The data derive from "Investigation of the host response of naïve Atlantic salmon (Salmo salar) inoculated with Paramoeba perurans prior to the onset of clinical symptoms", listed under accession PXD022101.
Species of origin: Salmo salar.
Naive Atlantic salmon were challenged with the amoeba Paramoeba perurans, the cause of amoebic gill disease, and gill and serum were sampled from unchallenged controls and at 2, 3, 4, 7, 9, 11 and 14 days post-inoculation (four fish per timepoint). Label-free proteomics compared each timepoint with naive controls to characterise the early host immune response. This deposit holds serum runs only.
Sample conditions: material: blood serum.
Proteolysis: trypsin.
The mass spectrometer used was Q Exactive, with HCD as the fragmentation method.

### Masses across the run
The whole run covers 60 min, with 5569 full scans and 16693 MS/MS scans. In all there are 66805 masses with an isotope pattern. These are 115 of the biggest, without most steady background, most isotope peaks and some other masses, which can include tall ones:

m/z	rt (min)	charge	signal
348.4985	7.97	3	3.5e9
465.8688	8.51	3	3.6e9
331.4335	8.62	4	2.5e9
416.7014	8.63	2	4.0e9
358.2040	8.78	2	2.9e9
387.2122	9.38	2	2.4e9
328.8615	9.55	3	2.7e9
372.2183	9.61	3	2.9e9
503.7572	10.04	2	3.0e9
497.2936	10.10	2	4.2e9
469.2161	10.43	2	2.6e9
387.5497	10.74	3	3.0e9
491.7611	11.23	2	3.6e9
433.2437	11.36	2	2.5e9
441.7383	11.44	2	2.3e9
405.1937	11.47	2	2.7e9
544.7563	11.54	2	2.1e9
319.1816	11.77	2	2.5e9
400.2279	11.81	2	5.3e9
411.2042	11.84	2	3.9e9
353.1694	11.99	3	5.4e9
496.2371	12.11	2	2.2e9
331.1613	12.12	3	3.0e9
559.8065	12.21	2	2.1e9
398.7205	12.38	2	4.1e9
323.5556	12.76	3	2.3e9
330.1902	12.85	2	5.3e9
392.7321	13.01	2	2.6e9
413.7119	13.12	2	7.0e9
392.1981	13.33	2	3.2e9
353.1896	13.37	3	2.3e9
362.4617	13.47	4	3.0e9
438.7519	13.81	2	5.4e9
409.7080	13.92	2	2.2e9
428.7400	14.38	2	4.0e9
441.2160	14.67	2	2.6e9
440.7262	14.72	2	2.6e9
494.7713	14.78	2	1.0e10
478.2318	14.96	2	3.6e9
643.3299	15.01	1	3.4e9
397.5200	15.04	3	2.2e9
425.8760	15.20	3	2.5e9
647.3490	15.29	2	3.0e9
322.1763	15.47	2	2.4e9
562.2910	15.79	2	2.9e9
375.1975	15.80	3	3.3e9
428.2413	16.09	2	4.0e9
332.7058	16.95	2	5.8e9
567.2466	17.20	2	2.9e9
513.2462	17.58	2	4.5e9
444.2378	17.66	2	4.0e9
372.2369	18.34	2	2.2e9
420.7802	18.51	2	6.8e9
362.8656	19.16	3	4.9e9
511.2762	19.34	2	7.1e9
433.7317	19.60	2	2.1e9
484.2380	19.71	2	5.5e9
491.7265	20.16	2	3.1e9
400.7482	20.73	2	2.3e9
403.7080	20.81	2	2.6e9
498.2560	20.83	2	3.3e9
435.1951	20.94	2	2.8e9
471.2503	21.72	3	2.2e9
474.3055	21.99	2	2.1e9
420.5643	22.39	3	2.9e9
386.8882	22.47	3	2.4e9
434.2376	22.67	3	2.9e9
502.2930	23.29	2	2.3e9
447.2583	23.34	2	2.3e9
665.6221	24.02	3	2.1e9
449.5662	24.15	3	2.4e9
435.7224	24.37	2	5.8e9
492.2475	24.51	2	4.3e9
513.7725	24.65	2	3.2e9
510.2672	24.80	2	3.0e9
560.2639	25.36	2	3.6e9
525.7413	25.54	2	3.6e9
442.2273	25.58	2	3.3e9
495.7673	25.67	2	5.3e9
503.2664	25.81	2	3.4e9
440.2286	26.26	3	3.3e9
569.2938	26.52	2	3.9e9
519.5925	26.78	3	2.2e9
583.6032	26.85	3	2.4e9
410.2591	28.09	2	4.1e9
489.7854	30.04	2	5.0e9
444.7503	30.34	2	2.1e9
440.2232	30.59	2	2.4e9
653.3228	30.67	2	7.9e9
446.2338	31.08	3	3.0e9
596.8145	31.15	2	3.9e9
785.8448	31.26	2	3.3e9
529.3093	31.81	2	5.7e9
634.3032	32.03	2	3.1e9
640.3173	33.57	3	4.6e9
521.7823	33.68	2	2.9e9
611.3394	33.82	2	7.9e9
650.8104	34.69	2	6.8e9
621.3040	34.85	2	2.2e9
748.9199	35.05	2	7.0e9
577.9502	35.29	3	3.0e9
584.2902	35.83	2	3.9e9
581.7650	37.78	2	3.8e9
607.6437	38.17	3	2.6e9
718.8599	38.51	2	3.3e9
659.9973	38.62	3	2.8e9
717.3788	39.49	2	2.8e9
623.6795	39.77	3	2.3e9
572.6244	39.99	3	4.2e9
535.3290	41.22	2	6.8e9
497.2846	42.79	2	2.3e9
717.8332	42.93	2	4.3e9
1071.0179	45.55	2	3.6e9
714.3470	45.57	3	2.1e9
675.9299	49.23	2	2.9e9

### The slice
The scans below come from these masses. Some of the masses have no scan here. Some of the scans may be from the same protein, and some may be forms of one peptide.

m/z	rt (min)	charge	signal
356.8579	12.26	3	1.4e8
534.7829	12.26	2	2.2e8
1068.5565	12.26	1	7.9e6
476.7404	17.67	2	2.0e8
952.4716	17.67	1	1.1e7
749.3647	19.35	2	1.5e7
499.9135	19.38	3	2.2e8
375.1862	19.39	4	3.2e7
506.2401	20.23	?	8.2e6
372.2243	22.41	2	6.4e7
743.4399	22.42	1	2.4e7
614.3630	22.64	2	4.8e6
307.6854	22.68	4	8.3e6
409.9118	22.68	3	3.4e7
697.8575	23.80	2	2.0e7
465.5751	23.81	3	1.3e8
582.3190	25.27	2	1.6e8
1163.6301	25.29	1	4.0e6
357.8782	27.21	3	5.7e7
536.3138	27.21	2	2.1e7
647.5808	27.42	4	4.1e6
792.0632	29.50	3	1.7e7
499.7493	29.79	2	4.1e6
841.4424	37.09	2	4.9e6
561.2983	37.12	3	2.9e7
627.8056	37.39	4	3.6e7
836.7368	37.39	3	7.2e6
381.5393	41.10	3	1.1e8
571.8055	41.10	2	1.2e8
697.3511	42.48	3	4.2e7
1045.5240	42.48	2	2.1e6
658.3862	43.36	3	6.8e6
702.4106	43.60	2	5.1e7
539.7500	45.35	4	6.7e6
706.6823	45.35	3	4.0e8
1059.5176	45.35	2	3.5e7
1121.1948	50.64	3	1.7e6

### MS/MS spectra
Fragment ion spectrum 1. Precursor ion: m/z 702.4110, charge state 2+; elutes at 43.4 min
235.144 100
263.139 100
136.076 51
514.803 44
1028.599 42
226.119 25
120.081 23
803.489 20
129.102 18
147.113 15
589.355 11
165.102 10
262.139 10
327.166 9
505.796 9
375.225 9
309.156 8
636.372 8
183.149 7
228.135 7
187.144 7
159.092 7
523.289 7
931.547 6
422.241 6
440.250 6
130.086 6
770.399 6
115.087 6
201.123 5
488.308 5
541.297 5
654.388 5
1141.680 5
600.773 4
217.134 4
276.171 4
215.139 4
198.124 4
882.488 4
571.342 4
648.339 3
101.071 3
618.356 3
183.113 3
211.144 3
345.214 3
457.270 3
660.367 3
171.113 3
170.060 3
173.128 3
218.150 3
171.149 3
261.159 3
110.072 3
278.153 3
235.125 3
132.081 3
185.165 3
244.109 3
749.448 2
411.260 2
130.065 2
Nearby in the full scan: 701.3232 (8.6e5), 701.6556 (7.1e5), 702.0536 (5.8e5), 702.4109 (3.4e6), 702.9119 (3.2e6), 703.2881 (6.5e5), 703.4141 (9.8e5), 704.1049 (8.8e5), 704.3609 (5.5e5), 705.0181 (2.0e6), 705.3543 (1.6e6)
Ranked matches:
#1 VYLPQTITILDK, 0.99
Source protein: Alpha-2-macroglobulin isoform X1 (LOC106612540, A0ABM3FAX4)
Fragment annotation: y(1) at 147.113, y(2) at 262.139, y(3) at 375.225, y(4) at 488.308, y(5) at 589.355, y(7) at 803.489, y(8) at 931.547, y(9) at 1028.599, y(9)++ at 514.803, y(10) at 1141.680, y(10)++ at 571.342, b(2) at 263.139, y(1)-H2O at 129.102, y(1)-NH3 at 130.086, y(8)-H2O++ at 457.270, y(9)-H2O++ at 505.796, a(2) at 235.144, LP-CO internal at 183.149, TI-CO internal at 187.144, PQ-CO internal at 198.124, LP internal at 211.144, TI internal at 215.139, PQ internal at 226.119, PQT-H2O internal at 309.156, PQT internal at 327.166, LPQT internal at 440.250, PQTIT internal at 541.297, Imm-Q at 101.071, Imm-Y at 136.076

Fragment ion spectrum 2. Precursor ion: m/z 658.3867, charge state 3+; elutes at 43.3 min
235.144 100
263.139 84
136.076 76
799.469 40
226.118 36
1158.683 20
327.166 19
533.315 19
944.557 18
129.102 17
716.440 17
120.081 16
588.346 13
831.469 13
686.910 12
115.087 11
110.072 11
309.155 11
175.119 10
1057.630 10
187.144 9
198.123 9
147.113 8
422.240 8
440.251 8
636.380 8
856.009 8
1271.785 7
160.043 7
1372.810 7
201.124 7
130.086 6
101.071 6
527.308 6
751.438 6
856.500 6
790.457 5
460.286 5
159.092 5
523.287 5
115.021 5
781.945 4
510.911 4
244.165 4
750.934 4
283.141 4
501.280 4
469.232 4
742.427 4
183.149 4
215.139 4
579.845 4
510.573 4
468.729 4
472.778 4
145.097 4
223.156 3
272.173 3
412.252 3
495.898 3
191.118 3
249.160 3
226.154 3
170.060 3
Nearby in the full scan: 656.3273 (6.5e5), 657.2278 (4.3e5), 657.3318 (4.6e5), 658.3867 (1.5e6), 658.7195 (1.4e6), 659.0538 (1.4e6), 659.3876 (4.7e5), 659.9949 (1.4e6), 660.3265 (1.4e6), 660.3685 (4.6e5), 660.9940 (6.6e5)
Relative to scan 1, this peptide measures about 569.33 Da heavier. Recurring here: that scan's b(2). Shifted by that mass: that scan's y(1) to 716.440 (y(6) here), y(2) to 831.469 (y(7) here), y(3) to 944.557 (y(8) here), y(4) to 1057.630 (y(9) here), y(5) to 1158.683 (y(10) here).
Ranked matches:
#1 VYLPQTITILDKQATLR, 0.99
Source protein: Alpha-2-macroglobulin isoform X1 (LOC106612540, A0ABM3FAX4)
Fragment annotation: y(1) at 175.119, y(4) at 460.286, y(5) at 588.346, y(6) at 716.440, y(7) at 831.469, y(8) at 944.557, y(8)++ at 472.778, y(9) at 1057.630, y(10) at 1158.683, y(10)++ at 579.845, y(11) at 1271.785, y(11)++ at 636.380, y(12) at 1372.810, y(12)++ at 686.910, y(13)++ at 750.934, y(14)++ at 799.469, y(14)+++ at 533.315, y(15)++ at 856.009, b(2) at 263.139, y(13)-NH3++ at 742.427, y(14)-H2O++ at 790.457, a(2) at 235.144, TI-CO internal at 187.144, PQ-CO internal at 198.123, TI internal at 215.139, PQ internal at 226.118, PQT-H2O internal at 309.155, PQT internal at 327.166, LPQT internal at 440.251, Imm-Q at 101.071, Imm-Y at 136.076, y(13)++ isotope at 751.438

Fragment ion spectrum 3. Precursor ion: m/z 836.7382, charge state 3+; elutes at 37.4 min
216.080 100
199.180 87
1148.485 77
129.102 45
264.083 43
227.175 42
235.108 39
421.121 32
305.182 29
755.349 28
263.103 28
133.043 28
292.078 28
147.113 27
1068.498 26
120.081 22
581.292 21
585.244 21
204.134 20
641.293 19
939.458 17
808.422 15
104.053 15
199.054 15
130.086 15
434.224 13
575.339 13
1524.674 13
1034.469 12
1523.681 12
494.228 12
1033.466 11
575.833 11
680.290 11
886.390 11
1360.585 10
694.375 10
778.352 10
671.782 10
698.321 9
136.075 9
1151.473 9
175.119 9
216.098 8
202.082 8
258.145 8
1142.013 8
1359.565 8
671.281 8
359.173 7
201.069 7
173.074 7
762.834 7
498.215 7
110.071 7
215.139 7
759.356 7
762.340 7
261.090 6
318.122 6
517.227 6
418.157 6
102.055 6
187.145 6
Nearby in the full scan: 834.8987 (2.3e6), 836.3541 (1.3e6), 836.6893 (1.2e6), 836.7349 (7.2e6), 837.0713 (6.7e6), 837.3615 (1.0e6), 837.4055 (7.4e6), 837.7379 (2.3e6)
Ranked matches:
#1 ILTNSDVKNPFNC(cam)NLHFSMEK, 0.90
Source protein: a variant or close relative of Alpha-2-macroglobulin isoform X1 (LOC106612540, A0ABM3FAX4)
Fragment annotation: y(1) at 147.113, y(4) at 494.228, y(5) at 641.293, y(6) at 778.352, y(12) at 1523.681, y(12)++ at 762.340, b(2) at 227.175, y(1)-H2O at 129.102, y(1)-NH3 at 130.086, y(2)-H2O at 258.145, y(9)-NH3 at 1148.485, a(2) at 199.180, NPF internal at 359.173, TNSD internal at 418.157, Imm-E at 102.055, Imm-M at 104.053, Imm-H at 110.071, Imm-F at 120.081, Imm-C(cam) at 133.043, y(12)++ isotope at 762.834, y(12) isotope at 1524.674

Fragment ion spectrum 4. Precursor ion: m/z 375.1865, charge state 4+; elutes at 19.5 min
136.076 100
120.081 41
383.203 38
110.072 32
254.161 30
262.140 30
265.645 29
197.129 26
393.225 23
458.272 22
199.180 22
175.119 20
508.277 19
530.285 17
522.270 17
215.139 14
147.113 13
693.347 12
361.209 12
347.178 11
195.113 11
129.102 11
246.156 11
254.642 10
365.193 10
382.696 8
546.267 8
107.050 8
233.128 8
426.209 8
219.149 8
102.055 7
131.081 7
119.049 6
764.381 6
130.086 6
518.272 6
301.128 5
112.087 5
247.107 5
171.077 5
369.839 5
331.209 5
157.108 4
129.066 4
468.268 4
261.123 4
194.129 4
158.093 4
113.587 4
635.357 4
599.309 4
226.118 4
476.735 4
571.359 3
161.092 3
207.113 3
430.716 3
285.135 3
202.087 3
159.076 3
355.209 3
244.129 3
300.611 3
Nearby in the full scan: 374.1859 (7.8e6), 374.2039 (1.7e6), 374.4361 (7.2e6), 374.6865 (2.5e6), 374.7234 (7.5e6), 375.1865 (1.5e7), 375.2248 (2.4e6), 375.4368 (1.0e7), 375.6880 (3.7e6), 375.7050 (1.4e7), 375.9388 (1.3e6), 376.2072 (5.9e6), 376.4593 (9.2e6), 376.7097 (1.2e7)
Ranked matches:
#1 RPEYTSAYHFAR, 0.99
Source protein: a variant or close relative of Alpha-2-macroglobulin isoform X1 (LOC106612540, A0ABM3FAX4)
Fragment annotation: y(1) at 175.119, y(2) at 246.156, y(3) at 393.225, y(4) at 530.285, y(4)++ at 265.645, y(5) at 693.347, y(5)++ at 347.178, y(6) at 764.381, y(6)++ at 382.696, y(7)++ at 426.209, y(8)++ at 476.735, b(2) at 254.161, b(3) at 383.203, b(4) at 546.267, y(1)-H2O at 157.108, y(1)-NH3 at 158.093, b(3)-H2O at 365.193, a(3) at 355.209, a(4) at 518.272, SA-CO internal at 131.081, SA internal at 159.076, HF internal at 285.135, YH internal at 301.128, Imm-E at 102.055, Imm-H at 110.072, Imm-R-NH3 at 112.087, Imm-F at 120.081, Imm-Y at 136.076

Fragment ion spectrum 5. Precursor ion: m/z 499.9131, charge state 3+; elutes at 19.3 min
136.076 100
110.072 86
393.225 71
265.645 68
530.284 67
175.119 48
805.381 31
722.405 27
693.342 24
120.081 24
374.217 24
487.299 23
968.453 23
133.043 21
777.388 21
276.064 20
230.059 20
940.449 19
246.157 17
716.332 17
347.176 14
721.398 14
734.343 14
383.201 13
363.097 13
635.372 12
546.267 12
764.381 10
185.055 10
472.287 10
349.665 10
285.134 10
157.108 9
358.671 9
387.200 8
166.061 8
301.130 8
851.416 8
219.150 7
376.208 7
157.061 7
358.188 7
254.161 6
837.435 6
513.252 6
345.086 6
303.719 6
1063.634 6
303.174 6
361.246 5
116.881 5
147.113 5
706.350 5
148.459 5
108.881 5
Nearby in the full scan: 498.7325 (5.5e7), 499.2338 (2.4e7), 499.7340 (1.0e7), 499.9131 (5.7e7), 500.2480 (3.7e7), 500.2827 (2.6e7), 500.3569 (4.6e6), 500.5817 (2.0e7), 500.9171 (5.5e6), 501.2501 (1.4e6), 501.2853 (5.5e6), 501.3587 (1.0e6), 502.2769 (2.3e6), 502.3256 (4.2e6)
Same neutral mass as scan 4, in a different charge state and at about the same time. Recurring here: that scan's y(1), y(2), y(3), y(4), y(4)++, y(5), y(5)++ and y(6).
Ranked matches:
#1 RPEYTSAYHFAR, 0.99
Source protein: a variant or close relative of Alpha-2-macroglobulin isoform X1 (LOC106612540, A0ABM3FAX4)
Fragment annotation: y(1) at 175.119, y(2) at 246.157, y(3) at 393.225, y(4) at 530.284, y(4)++ at 265.645, y(5) at 693.342, y(5)++ at 347.176, y(6) at 764.381, y(7) at 851.416, b(2) at 254.161, b(3) at 383.201, b(4) at 546.267, b(6) at 734.343, b(7) at 805.381, b(8) at 968.453, y(1)-H2O at 157.108, y(4)-NH3 at 513.252, b(6)-H2O at 716.332, b(6)-H2O++ at 358.671, a(6) at 706.350, a(7) at 777.388, a(8) at 940.449, HF internal at 285.134, YH internal at 301.130, Imm-H at 110.072, Imm-F at 120.081, Imm-Y at 136.076
Probable second peptide in the scan: C(cam)DSFIAQR (2+), giving b(2) at 276.064, b(3) at 363.097, y(3) at 374.217, y(4) at 487.299, y(6) at 721.398

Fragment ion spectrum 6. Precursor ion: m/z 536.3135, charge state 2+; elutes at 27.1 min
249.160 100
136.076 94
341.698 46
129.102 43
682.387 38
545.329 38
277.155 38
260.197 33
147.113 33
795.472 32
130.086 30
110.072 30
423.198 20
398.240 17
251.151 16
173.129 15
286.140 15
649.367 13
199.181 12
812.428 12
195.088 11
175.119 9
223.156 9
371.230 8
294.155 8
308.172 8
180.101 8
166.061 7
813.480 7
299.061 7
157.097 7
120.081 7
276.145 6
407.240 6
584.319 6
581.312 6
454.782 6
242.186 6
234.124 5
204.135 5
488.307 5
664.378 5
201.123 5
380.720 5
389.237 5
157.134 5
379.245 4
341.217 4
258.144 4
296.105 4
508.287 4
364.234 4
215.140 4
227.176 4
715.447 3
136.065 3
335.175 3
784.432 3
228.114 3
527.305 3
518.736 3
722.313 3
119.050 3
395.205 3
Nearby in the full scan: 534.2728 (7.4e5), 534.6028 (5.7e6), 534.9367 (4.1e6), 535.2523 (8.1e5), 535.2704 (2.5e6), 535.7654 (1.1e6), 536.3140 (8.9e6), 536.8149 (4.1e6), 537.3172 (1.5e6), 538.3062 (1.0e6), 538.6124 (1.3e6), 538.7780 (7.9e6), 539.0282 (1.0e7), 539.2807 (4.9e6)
Ranked matches:
#1 YIIHGVELK, 0.99
Source protein: Alpha-2-macroglobulin isoform X1 (LOC106612540, A0ABM3FAX4)
Fragment annotation: y(1) at 147.113, y(2) at 260.197, y(3) at 389.237, y(4) at 488.307, y(5) at 545.329, y(6) at 682.387, y(6)++ at 341.698, y(7) at 795.472, y(7)++ at 398.240, y(8)++ at 454.782, b(2) at 277.155, b(5) at 584.319, b(7) at 812.428, y(1)-H2O at 129.102, y(1)-NH3 at 130.086, y(2)-H2O at 242.186, y(3)-H2O at 371.230, y(6)-H2O at 664.378, a(2) at 249.160, a(7) at 784.432, GV internal at 157.097, HG internal at 195.088, II-CO internal at 199.181, IH-CO internal at 223.156, II internal at 227.176, IH internal at 251.151, GVE internal at 286.140, HGV internal at 294.155, IHG internal at 308.172, IIH internal at 364.234, IHGV internal at 407.240, HGVE internal at 423.198, Imm-H at 110.072, Imm-Y at 136.076

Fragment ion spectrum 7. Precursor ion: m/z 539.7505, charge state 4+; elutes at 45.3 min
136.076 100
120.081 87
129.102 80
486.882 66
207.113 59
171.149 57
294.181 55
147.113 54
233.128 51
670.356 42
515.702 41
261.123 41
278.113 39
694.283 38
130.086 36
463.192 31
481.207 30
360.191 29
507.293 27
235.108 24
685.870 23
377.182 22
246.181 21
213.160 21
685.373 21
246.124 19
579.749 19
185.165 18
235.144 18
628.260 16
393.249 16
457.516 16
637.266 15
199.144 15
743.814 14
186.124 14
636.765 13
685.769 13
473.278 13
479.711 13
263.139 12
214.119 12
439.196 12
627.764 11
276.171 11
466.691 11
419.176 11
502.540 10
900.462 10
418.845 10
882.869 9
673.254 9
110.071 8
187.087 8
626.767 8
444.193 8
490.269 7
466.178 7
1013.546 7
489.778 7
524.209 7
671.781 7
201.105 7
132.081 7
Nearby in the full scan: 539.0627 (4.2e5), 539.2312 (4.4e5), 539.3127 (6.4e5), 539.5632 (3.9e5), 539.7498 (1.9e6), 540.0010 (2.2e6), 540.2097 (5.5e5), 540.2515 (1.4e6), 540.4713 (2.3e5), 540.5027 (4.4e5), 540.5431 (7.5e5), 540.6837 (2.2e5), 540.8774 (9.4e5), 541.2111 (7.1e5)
Ranked matches:
#1 SFLFGPNNDKNDVYNVFK with a potassium ion in place of a proton (+37.956 Da); the site is not settled, 0.90
Source protein: a variant or close relative of Alpha-2-macroglobulin isoform X1 (LOC106612540, A0ABM3FAX4)
Fragment annotation: y(1) at 147.113, y(2) at 294.181, y(3) at 393.249, y(4) at 507.293, y(5) at 670.356, b(2) at 235.108, b(10)++ at 579.749, b(12)++ at 694.283, b(13)++ at 743.814, y(1)-H2O at 129.102, y(1)-NH3 at 130.086, y(2)-H2O at 276.171, y(4)-NH3 at 490.269, b(11)-H2O++ at 627.764, b(11)-NH3++ at 628.260, b(12)-NH3++ at 685.769, a(2) at 207.113, NV-CO internal at 186.124, NV internal at 214.119, VY-CO internal at 235.144, VY internal at 263.139, YN internal at 278.113, VYN internal at 377.182, Imm-F at 120.081, Imm-Y at 136.076

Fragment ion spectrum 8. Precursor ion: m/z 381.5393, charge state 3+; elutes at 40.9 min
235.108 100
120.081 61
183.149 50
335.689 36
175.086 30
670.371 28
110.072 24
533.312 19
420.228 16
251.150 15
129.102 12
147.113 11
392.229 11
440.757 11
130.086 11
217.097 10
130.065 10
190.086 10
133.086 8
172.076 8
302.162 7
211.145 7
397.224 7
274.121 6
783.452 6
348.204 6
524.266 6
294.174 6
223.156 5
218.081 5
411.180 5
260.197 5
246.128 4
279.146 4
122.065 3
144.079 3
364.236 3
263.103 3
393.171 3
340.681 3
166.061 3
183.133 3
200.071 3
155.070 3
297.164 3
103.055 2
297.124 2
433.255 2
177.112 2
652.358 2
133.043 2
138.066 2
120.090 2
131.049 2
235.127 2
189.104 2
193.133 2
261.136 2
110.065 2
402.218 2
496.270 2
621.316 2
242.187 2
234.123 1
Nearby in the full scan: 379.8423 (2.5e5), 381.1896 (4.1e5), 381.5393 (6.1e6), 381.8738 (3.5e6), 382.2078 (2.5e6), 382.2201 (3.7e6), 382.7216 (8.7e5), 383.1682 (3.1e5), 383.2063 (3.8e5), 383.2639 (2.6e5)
Ranked matches:
#1 DFPIHLC(cam)LK, 0.99
Source protein: a variant or close relative of Alpha-2-macroglobulin isoform X1 (LOC106612540, A0ABM3FAX4)
Fragment annotation: y(1) at 147.113, y(2) at 260.197, y(3) at 420.228, y(4) at 533.312, y(5) at 670.371, y(5)++ at 335.689, y(6) at 783.452, y(6)++ at 392.229, y(7)++ at 440.757, y(7)+++ at 294.174, b(2) at 263.103, y(1)-H2O at 129.102, y(1)-NH3 at 130.086, y(2)-H2O at 242.187, y(3)-H2O at 402.218, a(2) at 235.108, PI-CO internal at 183.149, PI internal at 211.145, IH-CO internal at 223.156, LC(cam)-CO internal at 246.128, IH internal at 251.150, LC(cam) internal at 274.121, PIH internal at 348.204, IHL internal at 364.236, HLC(cam) internal at 411.180, IHLC(cam) internal at 524.266, PIHLC(cam) internal at 621.316, Imm-H at 110.072, Imm-F at 120.081, Imm-C(cam) at 133.043

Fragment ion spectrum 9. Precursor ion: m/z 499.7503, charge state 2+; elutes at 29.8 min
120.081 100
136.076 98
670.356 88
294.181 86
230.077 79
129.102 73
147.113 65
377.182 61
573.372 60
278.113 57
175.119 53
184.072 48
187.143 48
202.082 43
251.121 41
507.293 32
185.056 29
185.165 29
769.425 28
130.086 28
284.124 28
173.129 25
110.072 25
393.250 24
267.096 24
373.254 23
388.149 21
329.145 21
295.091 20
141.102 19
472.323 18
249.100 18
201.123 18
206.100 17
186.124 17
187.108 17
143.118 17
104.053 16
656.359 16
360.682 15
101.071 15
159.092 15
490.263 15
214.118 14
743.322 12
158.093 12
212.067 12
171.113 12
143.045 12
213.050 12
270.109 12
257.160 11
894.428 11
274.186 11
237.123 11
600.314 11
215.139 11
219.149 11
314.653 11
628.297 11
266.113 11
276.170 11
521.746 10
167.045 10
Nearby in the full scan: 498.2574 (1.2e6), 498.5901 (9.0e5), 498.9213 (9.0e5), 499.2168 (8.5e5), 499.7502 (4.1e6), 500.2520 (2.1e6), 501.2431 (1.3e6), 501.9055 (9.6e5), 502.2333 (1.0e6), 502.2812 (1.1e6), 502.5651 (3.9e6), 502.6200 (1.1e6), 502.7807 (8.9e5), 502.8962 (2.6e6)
Compared with scan 7, this peptide measures about 1157.49 Da lighter. The peaks in common include that scan's y(1), y(2), y(3), y(4) and y(5).
Ranked matches:
#1 NDVYNVFK, 0.99
Source protein: a variant or close relative of Alpha-2-macroglobulin isoform X1 (LOC106612540, A0ABM3FAX4)
Fragment annotation: y(1) at 147.113, y(2) at 294.181, y(3) at 393.250, y(4) at 507.293, y(5) at 670.356, y(6) at 769.425, b(2) at 230.077, b(3) at 329.145, y(1)-H2O at 129.102, y(1)-NH3 at 130.086, y(2)-H2O at 276.170, y(4)-NH3 at 490.263, b(2)-H2O at 212.067, b(2)-NH3 at 213.050, a(2) at 202.082, NV-CO internal at 186.124, NV internal at 214.118, YN internal at 278.113, VYN internal at 377.182, Imm-F at 120.081, Imm-Y at 136.076

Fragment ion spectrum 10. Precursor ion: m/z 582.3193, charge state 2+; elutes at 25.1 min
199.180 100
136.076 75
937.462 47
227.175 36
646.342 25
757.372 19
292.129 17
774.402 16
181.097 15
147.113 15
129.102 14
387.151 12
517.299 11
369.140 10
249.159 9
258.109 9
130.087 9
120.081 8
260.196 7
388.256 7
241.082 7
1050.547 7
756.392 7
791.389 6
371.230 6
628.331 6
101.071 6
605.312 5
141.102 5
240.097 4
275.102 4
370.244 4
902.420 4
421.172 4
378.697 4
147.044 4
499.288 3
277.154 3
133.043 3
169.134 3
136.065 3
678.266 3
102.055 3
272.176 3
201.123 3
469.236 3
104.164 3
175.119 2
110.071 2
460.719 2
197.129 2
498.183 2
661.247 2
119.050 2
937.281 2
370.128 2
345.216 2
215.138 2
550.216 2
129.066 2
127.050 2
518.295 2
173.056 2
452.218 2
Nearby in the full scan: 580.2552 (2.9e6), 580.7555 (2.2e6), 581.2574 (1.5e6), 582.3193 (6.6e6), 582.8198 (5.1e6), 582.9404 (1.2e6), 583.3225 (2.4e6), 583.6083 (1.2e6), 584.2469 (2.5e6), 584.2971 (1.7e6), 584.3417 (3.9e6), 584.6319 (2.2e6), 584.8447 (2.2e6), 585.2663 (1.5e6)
Ranked matches:
#1 LLYQEEQLK, 0.99
Source protein: a variant or close relative of Alpha-2-macroglobulin isoform X1 (LOC106612540, A0ABM3FAX4)
Fragment annotation: y(1) at 147.113, y(2) at 260.196, y(3) at 388.256, y(4) at 517.299, y(5) at 646.342, y(6) at 774.402, y(7) at 937.462, y(7)++ at 469.236, y(8) at 1050.547, b(2) at 227.175, b(4) at 518.295, y(1)-H2O at 129.102, y(1)-NH3 at 130.087, y(3)-H2O at 370.244, y(3)-NH3 at 371.230, y(4)-H2O at 499.288, y(5)-H2O at 628.331, y(6)-H2O at 756.392, y(6)-NH3 at 757.372, y(6)-H2O++ at 378.697, y(7)-NH3++ at 460.719, a(2) at 199.180, QE-H2O internal at 240.097, LY-CO internal at 249.159, QE internal at 258.109, LY internal at 277.154, YQ internal at 292.129, QEE-H2O internal at 369.140, QEE internal at 387.151, YQE internal at 421.172, YQEE internal at 550.216, Imm-Q at 101.071, Imm-E at 102.055, Imm-Y at 136.076

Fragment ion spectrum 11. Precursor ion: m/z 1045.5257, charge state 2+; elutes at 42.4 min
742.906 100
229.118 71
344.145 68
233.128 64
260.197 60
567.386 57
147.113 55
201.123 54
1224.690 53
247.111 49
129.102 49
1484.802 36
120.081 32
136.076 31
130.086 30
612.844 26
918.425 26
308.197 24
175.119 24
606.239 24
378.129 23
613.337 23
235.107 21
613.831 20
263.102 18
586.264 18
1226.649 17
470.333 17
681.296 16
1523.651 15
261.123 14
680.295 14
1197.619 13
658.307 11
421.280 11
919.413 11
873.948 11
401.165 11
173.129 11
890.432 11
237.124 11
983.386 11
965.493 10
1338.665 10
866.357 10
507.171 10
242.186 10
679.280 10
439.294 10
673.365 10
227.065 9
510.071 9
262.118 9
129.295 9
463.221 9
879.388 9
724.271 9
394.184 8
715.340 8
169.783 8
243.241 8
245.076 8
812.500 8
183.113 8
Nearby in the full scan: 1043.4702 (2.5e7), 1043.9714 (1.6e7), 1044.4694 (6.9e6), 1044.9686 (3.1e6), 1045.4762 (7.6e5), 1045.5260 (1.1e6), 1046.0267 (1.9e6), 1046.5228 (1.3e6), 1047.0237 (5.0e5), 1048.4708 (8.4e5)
Ranked matches:
#1 VEDFDPYPC(cam)RPFPPIIK, 0.99
Source protein: Alpha-2-macroglobulin isoform X1 (LOC106612540, A0ABM3FAX4)
Fragment annotation: y(1) at 147.113, y(2) at 260.197, y(4) at 470.333, y(5) at 567.386, y(10) at 1224.690, y(10)++ at 612.844, y(12) at 1484.802, y(12)++ at 742.906, y(14)++ at 873.948, b(2) at 229.118, b(3) at 344.145, b(5) at 606.239, b(7) at 866.357, b(12) at 1523.651, y(1)-H2O at 129.102, y(1)-NH3 at 130.086, y(2)-H2O at 242.186, a(2) at 201.123, ED-H2O internal at 227.065, PY-CO internal at 233.128, DF-CO internal at 235.107, ED internal at 245.076, PY internal at 261.123, DF internal at 263.102, PPI internal at 308.197, DFD internal at 378.129, PPII internal at 421.280, EDFD internal at 507.171, Imm-F at 120.081, Imm-Y at 136.076

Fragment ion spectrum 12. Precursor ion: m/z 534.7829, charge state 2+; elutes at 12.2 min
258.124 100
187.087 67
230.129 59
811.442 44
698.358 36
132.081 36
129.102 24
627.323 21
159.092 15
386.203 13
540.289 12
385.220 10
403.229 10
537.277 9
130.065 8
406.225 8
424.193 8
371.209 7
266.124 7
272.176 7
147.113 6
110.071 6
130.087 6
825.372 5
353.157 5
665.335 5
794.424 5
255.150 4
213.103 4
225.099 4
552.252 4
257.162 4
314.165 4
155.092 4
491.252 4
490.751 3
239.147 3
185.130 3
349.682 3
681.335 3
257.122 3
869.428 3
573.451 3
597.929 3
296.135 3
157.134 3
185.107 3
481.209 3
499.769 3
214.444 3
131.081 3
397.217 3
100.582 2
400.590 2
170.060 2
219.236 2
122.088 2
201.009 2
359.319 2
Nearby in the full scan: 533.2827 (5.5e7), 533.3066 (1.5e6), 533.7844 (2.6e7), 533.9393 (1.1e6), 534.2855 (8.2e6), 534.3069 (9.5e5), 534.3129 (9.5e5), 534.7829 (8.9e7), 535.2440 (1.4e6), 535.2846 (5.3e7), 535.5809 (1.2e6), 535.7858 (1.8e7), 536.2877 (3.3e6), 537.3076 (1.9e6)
Ranked matches:
#1 AWLASHQQK, 0.99
Source protein: a variant or close relative of Alpha-2-macroglobulin isoform X1 (LOC106612540, A0ABM3FAX4)
Fragment annotation: y(1) at 147.113, y(3) at 403.229, y(4) at 540.289, y(5) at 627.323, y(5)++ at 314.165, y(6) at 698.358, y(6)++ at 349.682, y(7) at 811.442, y(7)++ at 406.225, b(2) at 258.124, b(3) at 371.209, y(1)-H2O at 129.102, y(1)-NH3 at 130.087, y(2)-H2O at 257.162, y(3)-H2O at 385.220, y(3)-NH3 at 386.203, y(6)-NH3 at 681.335, y(7)-H2O++ at 397.217, y(8)-NH3++ at 490.751, a(2) at 230.129, LA-CO internal at 157.134, LA internal at 185.130, SH internal at 225.099, QQ internal at 257.122, HQ internal at 266.124, ASH internal at 296.135, SHQ internal at 353.157, ASHQ internal at 424.193, Imm-H at 110.071, Imm-W at 159.092, y(8)-NH3++ isotope at 491.252

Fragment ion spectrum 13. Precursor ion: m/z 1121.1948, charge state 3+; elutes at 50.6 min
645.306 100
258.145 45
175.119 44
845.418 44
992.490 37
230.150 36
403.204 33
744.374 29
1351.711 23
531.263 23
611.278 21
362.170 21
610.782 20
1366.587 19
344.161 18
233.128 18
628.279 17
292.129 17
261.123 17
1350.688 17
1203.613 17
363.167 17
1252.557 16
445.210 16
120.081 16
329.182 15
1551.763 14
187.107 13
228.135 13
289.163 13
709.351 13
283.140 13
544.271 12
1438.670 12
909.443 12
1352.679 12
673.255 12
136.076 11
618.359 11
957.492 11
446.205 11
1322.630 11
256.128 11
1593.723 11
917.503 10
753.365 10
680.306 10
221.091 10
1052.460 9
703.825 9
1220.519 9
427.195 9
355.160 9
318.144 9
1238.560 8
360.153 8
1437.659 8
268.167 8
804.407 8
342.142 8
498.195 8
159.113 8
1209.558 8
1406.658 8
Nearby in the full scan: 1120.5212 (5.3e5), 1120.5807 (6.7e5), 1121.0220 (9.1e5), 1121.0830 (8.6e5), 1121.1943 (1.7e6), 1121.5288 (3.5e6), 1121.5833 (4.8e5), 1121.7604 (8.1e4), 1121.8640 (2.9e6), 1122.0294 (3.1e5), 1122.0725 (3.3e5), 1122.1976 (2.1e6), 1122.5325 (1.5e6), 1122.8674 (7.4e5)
Ranked matches:
#1 YGAATFSPEGASVVSVSSAGGLNMEFTVNQNNR, 0.99
Source protein: a variant or close relative of Alpha-2-macroglobulin isoform X1 (LOC106612540, A0ABM3FAX4)
Fragment annotation: y(1) at 175.119, y(2) at 289.163, y(3) at 403.204, y(4) at 531.263, y(5) at 645.306, y(6) at 744.374, y(7) at 845.418, y(8) at 992.490, y(10) at 1252.557, y(14) at 1593.723, b(2) at 221.091, b(3) at 292.129, b(4) at 363.167, b(6) at 611.278, b(11) at 1052.460, b(13) at 1238.560, y(5)-NH3 at 628.279, b(5)-H2O at 446.205, b(7)-H2O at 680.306, b(15)-H2O at 1406.658, SV-CO internal at 159.113, SV internal at 187.107, LN internal at 228.135, ASV internal at 258.145, PEGA internal at 355.160, Imm-F at 120.081, Imm-Y at 136.076

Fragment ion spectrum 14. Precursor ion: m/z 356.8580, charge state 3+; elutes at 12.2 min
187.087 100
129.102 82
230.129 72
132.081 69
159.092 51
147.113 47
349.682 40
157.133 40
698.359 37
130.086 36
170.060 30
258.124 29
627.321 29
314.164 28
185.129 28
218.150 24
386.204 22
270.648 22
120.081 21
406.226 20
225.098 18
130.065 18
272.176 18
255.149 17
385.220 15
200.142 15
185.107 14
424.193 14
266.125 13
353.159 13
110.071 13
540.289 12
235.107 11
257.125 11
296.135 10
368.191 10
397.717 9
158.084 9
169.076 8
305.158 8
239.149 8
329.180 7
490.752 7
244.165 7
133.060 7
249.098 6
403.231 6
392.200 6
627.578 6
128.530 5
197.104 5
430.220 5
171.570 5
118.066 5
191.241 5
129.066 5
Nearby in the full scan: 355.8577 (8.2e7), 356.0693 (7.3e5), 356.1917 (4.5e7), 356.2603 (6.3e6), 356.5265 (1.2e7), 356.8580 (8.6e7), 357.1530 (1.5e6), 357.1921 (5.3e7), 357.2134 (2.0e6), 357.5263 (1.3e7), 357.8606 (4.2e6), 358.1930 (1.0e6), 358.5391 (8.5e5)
The same neutral mass as scan 12, at another charge and at about the same time. Recurring here: that scan's y(1), y(3), y(4), y(5), y(5)++, y(6), y(6)++ and y(7)++.
Ranked matches:
#1 AWLASHQQK, 0.99
Source protein: a variant or close relative of Alpha-2-macroglobulin isoform X1 (LOC106612540, A0ABM3FAX4)
Fragment annotation: y(1) at 147.113, y(3) at 403.231, y(4) at 540.289, y(4)++ at 270.648, y(5) at 627.321, y(5)++ at 314.164, y(6) at 698.359, y(6)++ at 349.682, y(7)++ at 406.226, b(2) at 258.124, y(1)-H2O at 129.102, y(1)-NH3 at 130.086, y(3)-H2O at 385.220, y(3)-NH3 at 386.204, y(5)-H2O++ at 305.158, y(8)-NH3++ at 490.752, a(2) at 230.129, LA-CO internal at 157.133, LA internal at 185.129, SH-CO internal at 197.104, SH internal at 225.098, QQ internal at 257.125, HQ internal at 266.125, ASH internal at 296.135, SHQ internal at 353.159, ASHQ internal at 424.193, Imm-H at 110.071, Imm-W at 159.092

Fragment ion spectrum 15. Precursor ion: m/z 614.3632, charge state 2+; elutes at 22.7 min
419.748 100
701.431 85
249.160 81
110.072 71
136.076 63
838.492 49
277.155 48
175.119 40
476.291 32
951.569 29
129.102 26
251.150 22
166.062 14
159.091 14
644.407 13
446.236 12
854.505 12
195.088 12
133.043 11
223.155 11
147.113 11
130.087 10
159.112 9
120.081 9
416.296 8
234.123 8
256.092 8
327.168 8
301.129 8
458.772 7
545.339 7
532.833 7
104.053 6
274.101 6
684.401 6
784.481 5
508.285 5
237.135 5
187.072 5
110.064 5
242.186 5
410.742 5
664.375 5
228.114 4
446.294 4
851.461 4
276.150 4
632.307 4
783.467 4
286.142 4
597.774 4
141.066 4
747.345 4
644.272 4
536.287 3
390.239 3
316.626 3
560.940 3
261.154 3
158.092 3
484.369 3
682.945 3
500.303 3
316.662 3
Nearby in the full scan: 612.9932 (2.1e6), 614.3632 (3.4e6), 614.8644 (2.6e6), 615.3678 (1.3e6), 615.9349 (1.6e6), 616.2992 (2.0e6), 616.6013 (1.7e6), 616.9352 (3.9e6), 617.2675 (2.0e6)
Compared with scan 6, the neutral mass is about 156.10 Da heavier. Recurring here: scan 6's b(2). Moved by the same mass: that scan's y(2) to 416.296 (y(3) here), y(3) to 545.339 (y(4) here), y(4) to 644.407 (y(5) here), y(5) to 701.431 (y(6) here), y(6) to 838.492 (y(7) here).
Ranked matches:
#1 YIIHGVELKR, 0.99
Source protein: Alpha-2-macroglobulin isoform X1 (LOC106612540, A0ABM3FAX4)
Fragment annotation: y(1) at 175.119, y(3) at 416.296, y(4) at 545.339, y(5) at 644.407, y(6) at 701.431, y(7) at 838.492, y(7)++ at 419.748, y(8) at 951.569, y(8)++ at 476.291, y(9)++ at 532.833, b(2) at 277.155, b(3) at 390.239, y(1)-NH3 at 158.092, y(6)-NH3 at 684.401, y(7)-H2O++ at 410.742, a(2) at 249.160, HG internal at 195.088, IH-CO internal at 223.155, LK internal at 242.186, IH internal at 251.150, GVE internal at 286.142, Imm-H at 110.072, Imm-Y at 136.076

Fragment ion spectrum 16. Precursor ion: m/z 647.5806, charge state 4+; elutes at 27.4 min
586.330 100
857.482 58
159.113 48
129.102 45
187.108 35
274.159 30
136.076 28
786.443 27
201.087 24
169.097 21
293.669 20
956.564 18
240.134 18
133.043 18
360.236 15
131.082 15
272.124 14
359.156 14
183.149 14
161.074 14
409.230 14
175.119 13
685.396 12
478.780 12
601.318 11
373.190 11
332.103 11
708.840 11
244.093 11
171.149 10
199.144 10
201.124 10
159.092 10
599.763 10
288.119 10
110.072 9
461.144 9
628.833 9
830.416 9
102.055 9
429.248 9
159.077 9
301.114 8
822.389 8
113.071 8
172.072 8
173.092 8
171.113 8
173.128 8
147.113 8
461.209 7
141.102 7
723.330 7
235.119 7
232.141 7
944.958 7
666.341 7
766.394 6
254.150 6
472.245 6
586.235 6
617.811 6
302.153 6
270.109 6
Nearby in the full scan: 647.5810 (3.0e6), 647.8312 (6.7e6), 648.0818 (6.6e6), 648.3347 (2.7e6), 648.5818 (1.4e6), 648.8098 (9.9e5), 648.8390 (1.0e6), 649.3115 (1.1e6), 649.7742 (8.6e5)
Ranked matches:
#1 VSAEALKTEELC(cam)GNEVATVPEKGR, 0.99
Source protein: a variant or close relative of Alpha-2-macroglobulin isoform X1 (LOC106612540, A0ABM3FAX4)
Fragment annotation: y(1) at 175.119, y(2) at 232.141, y(3) at 360.236, y(5) at 586.330, y(5)++ at 293.669, y(6) at 685.396, y(7) at 786.443, y(8) at 857.482, y(8)++ at 429.248, y(9) at 956.564, y(9)++ at 478.780, y(12)++ at 628.833, y(13)++ at 708.840, y(17)++ at 944.958, b(2) at 187.108, y(4)-NH3 at 472.245, b(2)-H2O at 169.097, b(3)-H2O at 240.134, a(2) at 159.113, SA-CO internal at 131.082, SA internal at 159.077, VA internal at 171.113, GN internal at 172.072, AT internal at 173.092, TV-CO internal at 173.128, AE internal at 201.087, TV internal at 201.124, NE internal at 244.093, SAE-H2O internal at 270.109, AEA internal at 272.124, SAE internal at 288.119, GNE internal at 301.114, C(cam)GN internal at 332.103, SAEA internal at 359.156, C(cam)GNE internal at 461.144, Imm-E at 102.055, Imm-C(cam) at 133.043

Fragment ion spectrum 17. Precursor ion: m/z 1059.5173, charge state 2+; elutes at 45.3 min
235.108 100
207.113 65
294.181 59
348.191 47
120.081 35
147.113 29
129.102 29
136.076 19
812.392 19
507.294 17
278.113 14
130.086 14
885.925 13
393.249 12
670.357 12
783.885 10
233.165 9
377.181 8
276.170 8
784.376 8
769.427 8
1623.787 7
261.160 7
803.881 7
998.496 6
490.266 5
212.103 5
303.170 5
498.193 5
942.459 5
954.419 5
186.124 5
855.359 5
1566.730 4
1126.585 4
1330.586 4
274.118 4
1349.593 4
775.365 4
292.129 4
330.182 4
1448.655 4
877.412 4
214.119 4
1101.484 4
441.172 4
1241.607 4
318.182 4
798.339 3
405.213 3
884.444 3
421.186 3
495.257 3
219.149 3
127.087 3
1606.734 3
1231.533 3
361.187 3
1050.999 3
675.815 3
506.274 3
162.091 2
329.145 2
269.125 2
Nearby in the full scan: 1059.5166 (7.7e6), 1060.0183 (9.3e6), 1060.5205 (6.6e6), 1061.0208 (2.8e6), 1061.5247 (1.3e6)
Against scan 7, this peptide measures about 37.95 Da lighter. Recurring here: scan 7's b(2), y(1), y(2), y(3), y(4) and y(5).
Ranked matches:
#1 SFLFGPNNDKNDVYNVFK, 0.99
Source protein: a variant or close relative of Alpha-2-macroglobulin isoform X1 (LOC106612540, A0ABM3FAX4)
Fragment annotation: y(1) at 147.113, y(2) at 294.181, y(3) at 393.249, y(4) at 507.294, y(5) at 670.357, y(6) at 769.427, y(7) at 884.444, y(8) at 998.496, y(9) at 1126.585, y(10) at 1241.607, y(13) at 1566.730, y(13)++ at 783.885, y(14) at 1623.787, y(14)++ at 812.392, y(15)++ at 885.925, y(16)++ at 942.459, b(2) at 235.108, b(3) at 348.191, b(4) at 495.257, b(8) at 877.412, b(12) at 1349.593, b(13) at 1448.655, y(1)-H2O at 129.102, y(1)-NH3 at 130.086, y(2)-H2O at 276.170, y(4)-NH3 at 490.266, y(13)-NH3++ at 775.365, y(14)-NH3 at 1606.734, y(14)-NH3++ at 803.881, b(3)-H2O at 330.182, a(2) at 207.113, p-NH3++ at 1050.999, NV-CO internal at 186.124, PN internal at 212.103, NV internal at 214.119, FL-CO internal at 233.165, FL internal at 261.160, GPN internal at 269.125, YN internal at 278.113, LFG internal at 318.182, NDV internal at 329.145, NVF internal at 361.187, VYN internal at 377.181, PNND internal at 441.172, Imm-F at 120.081, Imm-Y at 136.076

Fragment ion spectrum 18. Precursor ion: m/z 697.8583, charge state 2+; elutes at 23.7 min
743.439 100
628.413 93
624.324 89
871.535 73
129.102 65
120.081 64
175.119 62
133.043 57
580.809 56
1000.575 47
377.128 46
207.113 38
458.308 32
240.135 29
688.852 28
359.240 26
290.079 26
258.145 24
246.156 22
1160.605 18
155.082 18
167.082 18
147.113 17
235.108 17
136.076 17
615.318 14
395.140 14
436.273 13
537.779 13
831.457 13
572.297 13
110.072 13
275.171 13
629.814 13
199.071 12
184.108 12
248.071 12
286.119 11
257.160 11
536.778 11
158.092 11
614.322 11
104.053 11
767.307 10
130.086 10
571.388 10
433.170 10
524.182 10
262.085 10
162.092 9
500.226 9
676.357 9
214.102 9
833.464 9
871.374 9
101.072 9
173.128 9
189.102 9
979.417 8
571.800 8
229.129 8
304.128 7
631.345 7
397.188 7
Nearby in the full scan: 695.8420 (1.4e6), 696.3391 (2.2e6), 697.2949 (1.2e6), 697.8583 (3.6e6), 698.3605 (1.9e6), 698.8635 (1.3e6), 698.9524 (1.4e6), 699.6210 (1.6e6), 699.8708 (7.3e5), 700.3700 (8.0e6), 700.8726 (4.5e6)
Ranked matches:
#1 FSC(cam)EKDGIVLAR, 0.99
Source protein: Alpha-2-macroglobulin isoform X1 (LOC106612540, A0ABM3FAX4)
Fragment annotation: y(1) at 175.119, y(2) at 246.156, y(3) at 359.240, y(4) at 458.308, y(5) at 571.388, y(6) at 628.413, y(7) at 743.439, y(8) at 871.535, y(8)++ at 436.273, y(9) at 1000.575, y(10) at 1160.605, y(10)++ at 580.809, y(11)++ at 624.324, b(2) at 235.108, b(3) at 395.140, b(4) at 524.182, b(6) at 767.307, y(1)-NH3 at 158.092, y(2)-NH3 at 229.129, y(10)-H2O++ at 571.800, y(10)-NH3++ at 572.297, y(11)-H2O++ at 615.318, b(3)-H2O at 377.128, a(2) at 207.113, p-H2O++ at 688.852, EK-H2O internal at 240.135, SC(cam) internal at 248.071, EK internal at 258.145, C(cam)E-CO internal at 262.085, C(cam)E internal at 290.079, Imm-F at 120.081, Imm-C(cam) at 133.043

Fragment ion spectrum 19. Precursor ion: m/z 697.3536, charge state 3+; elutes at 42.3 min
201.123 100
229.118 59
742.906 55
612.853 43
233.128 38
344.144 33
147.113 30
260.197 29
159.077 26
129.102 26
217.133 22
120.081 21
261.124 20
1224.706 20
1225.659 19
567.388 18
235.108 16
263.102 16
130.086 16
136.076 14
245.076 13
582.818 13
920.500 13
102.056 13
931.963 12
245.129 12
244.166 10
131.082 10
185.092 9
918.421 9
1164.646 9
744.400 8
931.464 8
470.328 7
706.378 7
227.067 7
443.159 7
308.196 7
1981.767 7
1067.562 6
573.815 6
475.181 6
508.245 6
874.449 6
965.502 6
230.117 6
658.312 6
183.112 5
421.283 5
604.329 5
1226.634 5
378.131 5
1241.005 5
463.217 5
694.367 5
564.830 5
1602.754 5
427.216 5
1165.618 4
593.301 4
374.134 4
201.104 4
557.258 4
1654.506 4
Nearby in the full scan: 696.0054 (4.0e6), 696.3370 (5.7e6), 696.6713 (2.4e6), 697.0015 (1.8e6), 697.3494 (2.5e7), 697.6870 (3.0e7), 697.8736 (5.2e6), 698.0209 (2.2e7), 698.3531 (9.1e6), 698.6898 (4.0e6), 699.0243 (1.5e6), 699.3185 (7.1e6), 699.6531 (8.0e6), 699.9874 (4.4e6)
Same neutral mass as scan 11, at another charge and at about the same time. The peaks in common include that scan's b(3), y(1), y(2), y(4), y(5), y(10), y(10)++ and y(12)++.
Ranked matches:
#1 VEDFDPYPC(cam)RPFPPIIK, 0.99
Source protein: Alpha-2-macroglobulin isoform X1 (LOC106612540, A0ABM3FAX4)
Fragment annotation: y(1) at 147.113, y(2) at 260.197, y(4) at 470.328, y(5) at 567.388, y(10) at 1224.706, y(10)++ at 612.853, y(12)++ at 742.906, y(15)++ at 931.464, b(2) at 229.118, b(3) at 344.144, y(1)-H2O at 129.102, y(1)-NH3 at 130.086, y(10)-NH3++ at 604.329, a(2) at 201.123, PF-CO internal at 217.133, ED-H2O internal at 227.067, PY-CO internal at 233.128, DF-CO internal at 235.108, ED internal at 245.076, PF internal at 245.129, PY internal at 261.124, DF internal at 263.102, PPI internal at 308.196, DFD internal at 378.131, PPII internal at 421.283, DFDP internal at 475.181, PC(cam)RPF internal at 658.312, Imm-E at 102.056, Imm-F at 120.081, Imm-Y at 136.076, y(15)++ isotope at 931.963

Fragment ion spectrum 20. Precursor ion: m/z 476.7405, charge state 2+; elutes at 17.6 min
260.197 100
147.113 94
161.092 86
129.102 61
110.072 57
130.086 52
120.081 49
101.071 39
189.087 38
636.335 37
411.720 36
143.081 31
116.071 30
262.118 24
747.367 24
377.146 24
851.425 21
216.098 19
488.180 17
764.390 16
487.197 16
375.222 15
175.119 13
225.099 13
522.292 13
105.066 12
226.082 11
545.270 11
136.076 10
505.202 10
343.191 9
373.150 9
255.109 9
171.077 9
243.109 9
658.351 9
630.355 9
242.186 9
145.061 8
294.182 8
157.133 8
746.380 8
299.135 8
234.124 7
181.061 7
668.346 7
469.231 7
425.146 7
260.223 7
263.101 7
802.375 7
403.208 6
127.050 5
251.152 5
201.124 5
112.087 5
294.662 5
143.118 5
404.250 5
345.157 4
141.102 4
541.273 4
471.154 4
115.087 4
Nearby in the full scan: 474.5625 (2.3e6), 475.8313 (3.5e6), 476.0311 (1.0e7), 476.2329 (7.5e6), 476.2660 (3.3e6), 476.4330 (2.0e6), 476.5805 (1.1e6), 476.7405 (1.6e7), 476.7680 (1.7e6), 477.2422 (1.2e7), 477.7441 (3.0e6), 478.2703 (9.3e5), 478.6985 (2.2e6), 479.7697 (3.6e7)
Ranked matches:
#1 TSQNFDIK, 0.99
Source protein: Alpha-2-macroglobulin isoform X1 (LOC106612540, A0ABM3FAX4)
Fragment annotation: y(1) at 147.113, y(2) at 260.197, y(3) at 375.222, y(4) at 522.292, y(5) at 636.335, y(6) at 764.390, y(7) at 851.425, b(2) at 189.087, y(1)-H2O at 129.102, y(1)-NH3 at 130.086, y(2)-H2O at 242.186, y(6)-H2O at 746.380, y(6)-NH3 at 747.367, b(2)-H2O at 171.077, b(3)-H2O at 299.135, a(2) at 161.092, SQ internal at 216.098, NF-CO internal at 234.124, QN internal at 243.109, NF internal at 262.118, FD internal at 263.101, NFD internal at 377.146, QNFD internal at 505.202, Imm-Q at 101.071, Imm-F at 120.081

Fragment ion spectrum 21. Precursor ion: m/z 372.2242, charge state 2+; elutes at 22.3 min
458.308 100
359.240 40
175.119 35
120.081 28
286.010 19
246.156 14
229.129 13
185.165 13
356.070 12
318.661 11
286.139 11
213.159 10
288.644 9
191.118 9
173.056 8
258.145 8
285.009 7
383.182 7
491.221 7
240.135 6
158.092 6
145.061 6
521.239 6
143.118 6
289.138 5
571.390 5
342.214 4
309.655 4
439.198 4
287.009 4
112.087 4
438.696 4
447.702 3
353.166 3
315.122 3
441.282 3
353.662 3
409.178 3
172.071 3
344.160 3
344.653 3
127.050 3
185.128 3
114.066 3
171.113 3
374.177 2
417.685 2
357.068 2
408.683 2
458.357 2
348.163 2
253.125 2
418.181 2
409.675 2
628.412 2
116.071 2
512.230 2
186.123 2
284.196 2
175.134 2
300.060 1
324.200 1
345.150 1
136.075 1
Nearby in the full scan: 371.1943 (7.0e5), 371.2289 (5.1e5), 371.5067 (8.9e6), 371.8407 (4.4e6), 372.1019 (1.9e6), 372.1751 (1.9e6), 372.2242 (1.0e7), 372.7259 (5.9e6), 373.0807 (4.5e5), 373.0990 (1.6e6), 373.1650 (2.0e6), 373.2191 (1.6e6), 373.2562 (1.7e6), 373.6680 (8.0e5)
Relative to scan 18, this peptide measures about 651.27 Da lighter. Shared peaks include that scan's y(1), y(2), y(3), y(4), y(5) and y(6).
Ranked matches:
#1 DGIVLAR, 0.99
Source protein: Alpha-2-macroglobulin isoform X1 (LOC106612540, A0ABM3FAX4)
Fragment annotation: y(1) at 175.119, y(2) at 246.156, y(3) at 359.240, y(4) at 458.308, y(5) at 571.390, y(6) at 628.412, b(2) at 173.056, b(3) at 286.139, y(1)-NH3 at 158.092, y(2)-NH3 at 229.129, y(3)-NH3 at 342.214, y(4)-NH3 at 441.282, a(2) at 145.061, a(3) at 258.145, GI-CO internal at 143.118, GI internal at 171.113, LA internal at 185.128, IV-CO internal at 185.165, IV internal at 213.159, VLA internal at 284.196, Imm-R-NH3 at 112.087

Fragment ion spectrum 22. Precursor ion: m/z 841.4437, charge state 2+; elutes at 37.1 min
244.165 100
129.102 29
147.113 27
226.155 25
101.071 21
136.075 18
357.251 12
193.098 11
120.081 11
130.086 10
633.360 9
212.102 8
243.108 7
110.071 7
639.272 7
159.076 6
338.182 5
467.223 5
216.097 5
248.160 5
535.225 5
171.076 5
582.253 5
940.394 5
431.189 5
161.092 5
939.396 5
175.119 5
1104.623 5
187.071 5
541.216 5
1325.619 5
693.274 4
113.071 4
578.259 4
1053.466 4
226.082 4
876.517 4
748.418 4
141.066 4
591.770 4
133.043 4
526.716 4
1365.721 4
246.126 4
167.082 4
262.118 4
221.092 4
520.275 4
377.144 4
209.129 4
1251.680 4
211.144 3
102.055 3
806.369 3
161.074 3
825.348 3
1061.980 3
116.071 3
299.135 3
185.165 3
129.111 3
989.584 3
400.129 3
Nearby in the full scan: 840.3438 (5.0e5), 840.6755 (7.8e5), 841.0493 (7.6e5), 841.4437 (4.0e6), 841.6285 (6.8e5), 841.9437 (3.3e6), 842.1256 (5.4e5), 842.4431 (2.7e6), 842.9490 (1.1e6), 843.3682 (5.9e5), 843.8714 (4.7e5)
Against scan 20, the neutral mass is about 729.41 Da heavier. Shared peaks include that scan's y(1). Moved by the same mass: that scan's y(2) to 989.584 (y(8) here), y(3) to 1104.623 (y(9) here), y(4) to 1251.680 (y(10) here), y(5) to 1365.721 (y(11) here).
Ranked matches:
#1 TSQNFDIKEYVLPK, 0.99
Source protein: Alpha-2-macroglobulin isoform X1 (LOC106612540, A0ABM3FAX4)
Fragment annotation: y(1) at 147.113, y(2) at 244.165, y(3) at 357.251, y(6) at 748.418, y(7) at 876.517, y(8) at 989.584, y(9) at 1104.623, y(10) at 1251.680, y(11) at 1365.721, b(4) at 431.189, b(5) at 578.259, b(6) at 693.274, b(7) at 806.369, b(11) at 1325.619, y(1)-H2O at 129.102, y(1)-NH3 at 130.086, y(2)-H2O at 226.155, b(2)-H2O at 171.076, b(3)-H2O at 299.135, a(2) at 161.092, LP internal at 211.144, SQ internal at 216.097, QN internal at 243.108, NF internal at 262.118, NFD internal at 377.144, KEYV internal at 520.275, Imm-Q at 101.071, Imm-E at 102.055, Imm-F at 120.081, Imm-Y at 136.075
Probable second peptide in the scan: GEPNNSGGREPC(cam)IVINWGDEYR (3+), giving y(1) at 175.119, b(2) at 187.071, y(2) at 338.182, y(3) at 467.223, y(4) at 582.253, y(5) at 639.272, y(6) at 825.348, y(7) at 939.396

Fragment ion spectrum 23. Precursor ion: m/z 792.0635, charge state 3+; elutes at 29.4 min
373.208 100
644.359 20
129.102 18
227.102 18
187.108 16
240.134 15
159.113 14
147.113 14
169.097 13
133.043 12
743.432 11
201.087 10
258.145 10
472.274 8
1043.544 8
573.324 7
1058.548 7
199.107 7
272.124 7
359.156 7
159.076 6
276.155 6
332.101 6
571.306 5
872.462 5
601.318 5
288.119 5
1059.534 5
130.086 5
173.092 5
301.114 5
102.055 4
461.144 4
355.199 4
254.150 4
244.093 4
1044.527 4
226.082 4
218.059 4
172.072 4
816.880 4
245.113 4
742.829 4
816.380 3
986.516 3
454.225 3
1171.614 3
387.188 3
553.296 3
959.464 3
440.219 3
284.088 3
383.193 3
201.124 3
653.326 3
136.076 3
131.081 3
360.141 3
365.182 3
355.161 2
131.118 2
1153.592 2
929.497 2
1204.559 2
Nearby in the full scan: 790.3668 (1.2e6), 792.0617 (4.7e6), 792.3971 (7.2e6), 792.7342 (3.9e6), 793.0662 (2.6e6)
Compared with scan 16, this peptide measures about 213.12 Da lighter. Recurring here: that scan's b(2). Shifted by that mass: that scan's y(3) to 147.113 (y(1) here), y(5) to 373.208 (y(3) here), y(6) to 472.274 (y(4) here), y(7) to 573.324 (y(5) here), y(8) to 644.359 (y(6) here).
Ranked matches:
#1 VSAEALKTEELC(cam)GNEVATVPEK, 0.99
Source protein: a variant or close relative of Alpha-2-macroglobulin isoform X1 (LOC106612540, A0ABM3FAX4)
Fragment annotation: y(1) at 147.113, y(2) at 276.155, y(3) at 373.208, y(4) at 472.274, y(5) at 573.324, y(6) at 644.359, y(7) at 743.432, y(8) at 872.462, y(9) at 986.516, y(10) at 1043.544, b(2) at 187.108, b(3) at 258.145, b(4) at 387.188, b(6) at 571.306, b(9) at 929.497, b(10) at 1058.548, b(11) at 1171.614, b(15)++ at 816.380, y(1)-H2O at 129.102, y(1)-NH3 at 130.086, y(3)-H2O at 355.199, b(2)-H2O at 169.097, b(3)-H2O at 240.134, b(5)-H2O at 440.219, b(6)-H2O at 553.296, b(11)-H2O at 1153.592, a(2) at 159.113, SA-CO internal at 131.081, SA internal at 159.076, GN internal at 172.072, AT internal at 173.092, PE-CO internal at 199.107, AE internal at 201.087, TV internal at 201.124, C(cam)G internal at 218.059, NE-H2O internal at 226.082, PE internal at 227.102, NE internal at 244.093, AEA internal at 272.124, SAE internal at 288.119, GNE internal at 301.114, C(cam)GN internal at 332.101, SAEA internal at 359.156, TEE internal at 360.141, C(cam)GNE internal at 461.144, Imm-E at 102.055, Imm-C(cam) at 133.043, b(15)++ isotope at 816.880

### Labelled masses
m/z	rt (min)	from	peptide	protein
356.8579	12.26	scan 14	AWLASHQQK	a variant or close relative of Alpha-2-macroglobulin isoform X1 (A0ABM3FAX4)
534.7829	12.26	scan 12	AWLASHQQK	a variant or close relative of Alpha-2-macroglobulin isoform X1 (A0ABM3FAX4)
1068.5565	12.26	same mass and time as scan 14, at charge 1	AWLASHQQK	a variant or close relative of Alpha-2-macroglobulin isoform X1 (A0ABM3FAX4)
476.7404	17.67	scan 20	TSQNFDIK	Alpha-2-macroglobulin isoform X1 (A0ABM3FAX4)
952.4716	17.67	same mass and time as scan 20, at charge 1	TSQNFDIK	Alpha-2-macroglobulin isoform X1 (A0ABM3FAX4)
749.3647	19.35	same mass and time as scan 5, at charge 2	RPEYTSAYHFAR	a variant or close relative of Alpha-2-macroglobulin isoform X1 (A0ABM3FAX4)
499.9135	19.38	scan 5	RPEYTSAYHFAR	a variant or close relative of Alpha-2-macroglobulin isoform X1 (A0ABM3FAX4)
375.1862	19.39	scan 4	RPEYTSAYHFAR	a variant or close relative of Alpha-2-macroglobulin isoform X1 (A0ABM3FAX4)
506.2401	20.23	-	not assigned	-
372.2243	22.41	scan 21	DGIVLAR	Alpha-2-macroglobulin isoform X1 (A0ABM3FAX4)
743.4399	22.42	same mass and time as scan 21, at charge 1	DGIVLAR	Alpha-2-macroglobulin isoform X1 (A0ABM3FAX4)
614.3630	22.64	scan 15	YIIHGVELKR	Alpha-2-macroglobulin isoform X1 (A0ABM3FAX4)
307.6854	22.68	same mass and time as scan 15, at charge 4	YIIHGVELKR	Alpha-2-macroglobulin isoform X1 (A0ABM3FAX4)
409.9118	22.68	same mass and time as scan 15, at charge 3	YIIHGVELKR	Alpha-2-macroglobulin isoform X1 (A0ABM3FAX4)
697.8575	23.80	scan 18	FSC(cam)EKDGIVLAR	Alpha-2-macroglobulin isoform X1 (A0ABM3FAX4)
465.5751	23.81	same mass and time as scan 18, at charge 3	FSC(cam)EKDGIVLAR	Alpha-2-macroglobulin isoform X1 (A0ABM3FAX4)
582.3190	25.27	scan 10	LLYQEEQLK	a variant or close relative of Alpha-2-macroglobulin isoform X1 (A0ABM3FAX4)
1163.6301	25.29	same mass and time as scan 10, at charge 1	LLYQEEQLK	a variant or close relative of Alpha-2-macroglobulin isoform X1 (A0ABM3FAX4)
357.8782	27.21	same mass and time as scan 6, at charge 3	YIIHGVELK	Alpha-2-macroglobulin isoform X1 (A0ABM3FAX4)
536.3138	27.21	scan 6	YIIHGVELK	Alpha-2-macroglobulin isoform X1 (A0ABM3FAX4)
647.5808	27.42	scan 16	VSAEALKTEELC(cam)GNEVATVPEKGR	a variant or close relative of Alpha-2-macroglobulin isoform X1 (A0ABM3FAX4)
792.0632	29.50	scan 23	VSAEALKTEELC(cam)GNEVATVPEK	a variant or close relative of Alpha-2-macroglobulin isoform X1 (A0ABM3FAX4)
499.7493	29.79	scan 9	NDVYNVFK	a variant or close relative of Alpha-2-macroglobulin isoform X1 (A0ABM3FAX4)
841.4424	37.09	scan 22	TSQNFDIKEYVLPK	Alpha-2-macroglobulin isoform X1 (A0ABM3FAX4)
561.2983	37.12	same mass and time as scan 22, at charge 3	TSQNFDIKEYVLPK	Alpha-2-macroglobulin isoform X1 (A0ABM3FAX4)
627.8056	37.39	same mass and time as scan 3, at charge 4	ILTNSDVKNPFNC(cam)NLHFSMEK	a variant or close relative of Alpha-2-macroglobulin isoform X1 (A0ABM3FAX4)
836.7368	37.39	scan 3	ILTNSDVKNPFNC(cam)NLHFSMEK	a variant or close relative of Alpha-2-macroglobulin isoform X1 (A0ABM3FAX4)
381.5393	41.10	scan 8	DFPIHLC(cam)LK	a variant or close relative of Alpha-2-macroglobulin isoform X1 (A0ABM3FAX4)
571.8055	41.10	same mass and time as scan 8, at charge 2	DFPIHLC(cam)LK	a variant or close relative of Alpha-2-macroglobulin isoform X1 (A0ABM3FAX4)
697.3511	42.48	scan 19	VEDFDPYPC(cam)RPFPPIIK	Alpha-2-macroglobulin isoform X1 (A0ABM3FAX4)
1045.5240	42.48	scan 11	VEDFDPYPC(cam)RPFPPIIK	Alpha-2-macroglobulin isoform X1 (A0ABM3FAX4)
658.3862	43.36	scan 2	VYLPQTITILDKQATLR	Alpha-2-macroglobulin isoform X1 (A0ABM3FAX4)
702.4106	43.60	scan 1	VYLPQTITILDK	Alpha-2-macroglobulin isoform X1 (A0ABM3FAX4)
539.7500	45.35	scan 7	SFLFGPNNDKNDVYNVFK with a potassium ion in place of a proton (+37.956 Da) (unlocalised)	a variant or close relative of Alpha-2-macroglobulin isoform X1 (A0ABM3FAX4)
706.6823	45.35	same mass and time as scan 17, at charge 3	SFLFGPNNDKNDVYNVFK	a variant or close relative of Alpha-2-macroglobulin isoform X1 (A0ABM3FAX4)
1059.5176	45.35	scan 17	SFLFGPNNDKNDVYNVFK	a variant or close relative of Alpha-2-macroglobulin isoform X1 (A0ABM3FAX4)
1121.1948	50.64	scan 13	YGAATFSPEGASVVSVSSAGGLNMEFTVNQNNR	a variant or close relative of Alpha-2-macroglobulin isoform X1 (A0ABM3FAX4)

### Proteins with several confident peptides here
- Scans 1, 2, 3, 4, 5, 6, 7, 8, 9, 10, 11, 12, 13, 14, 15, 16, 17, 18, 19, 20, 21, 22 and 23: 19 peptides of Alpha-2-macroglobulin isoform X1 (LOC106612540, A0ABM3FAX4) or of its close relatives.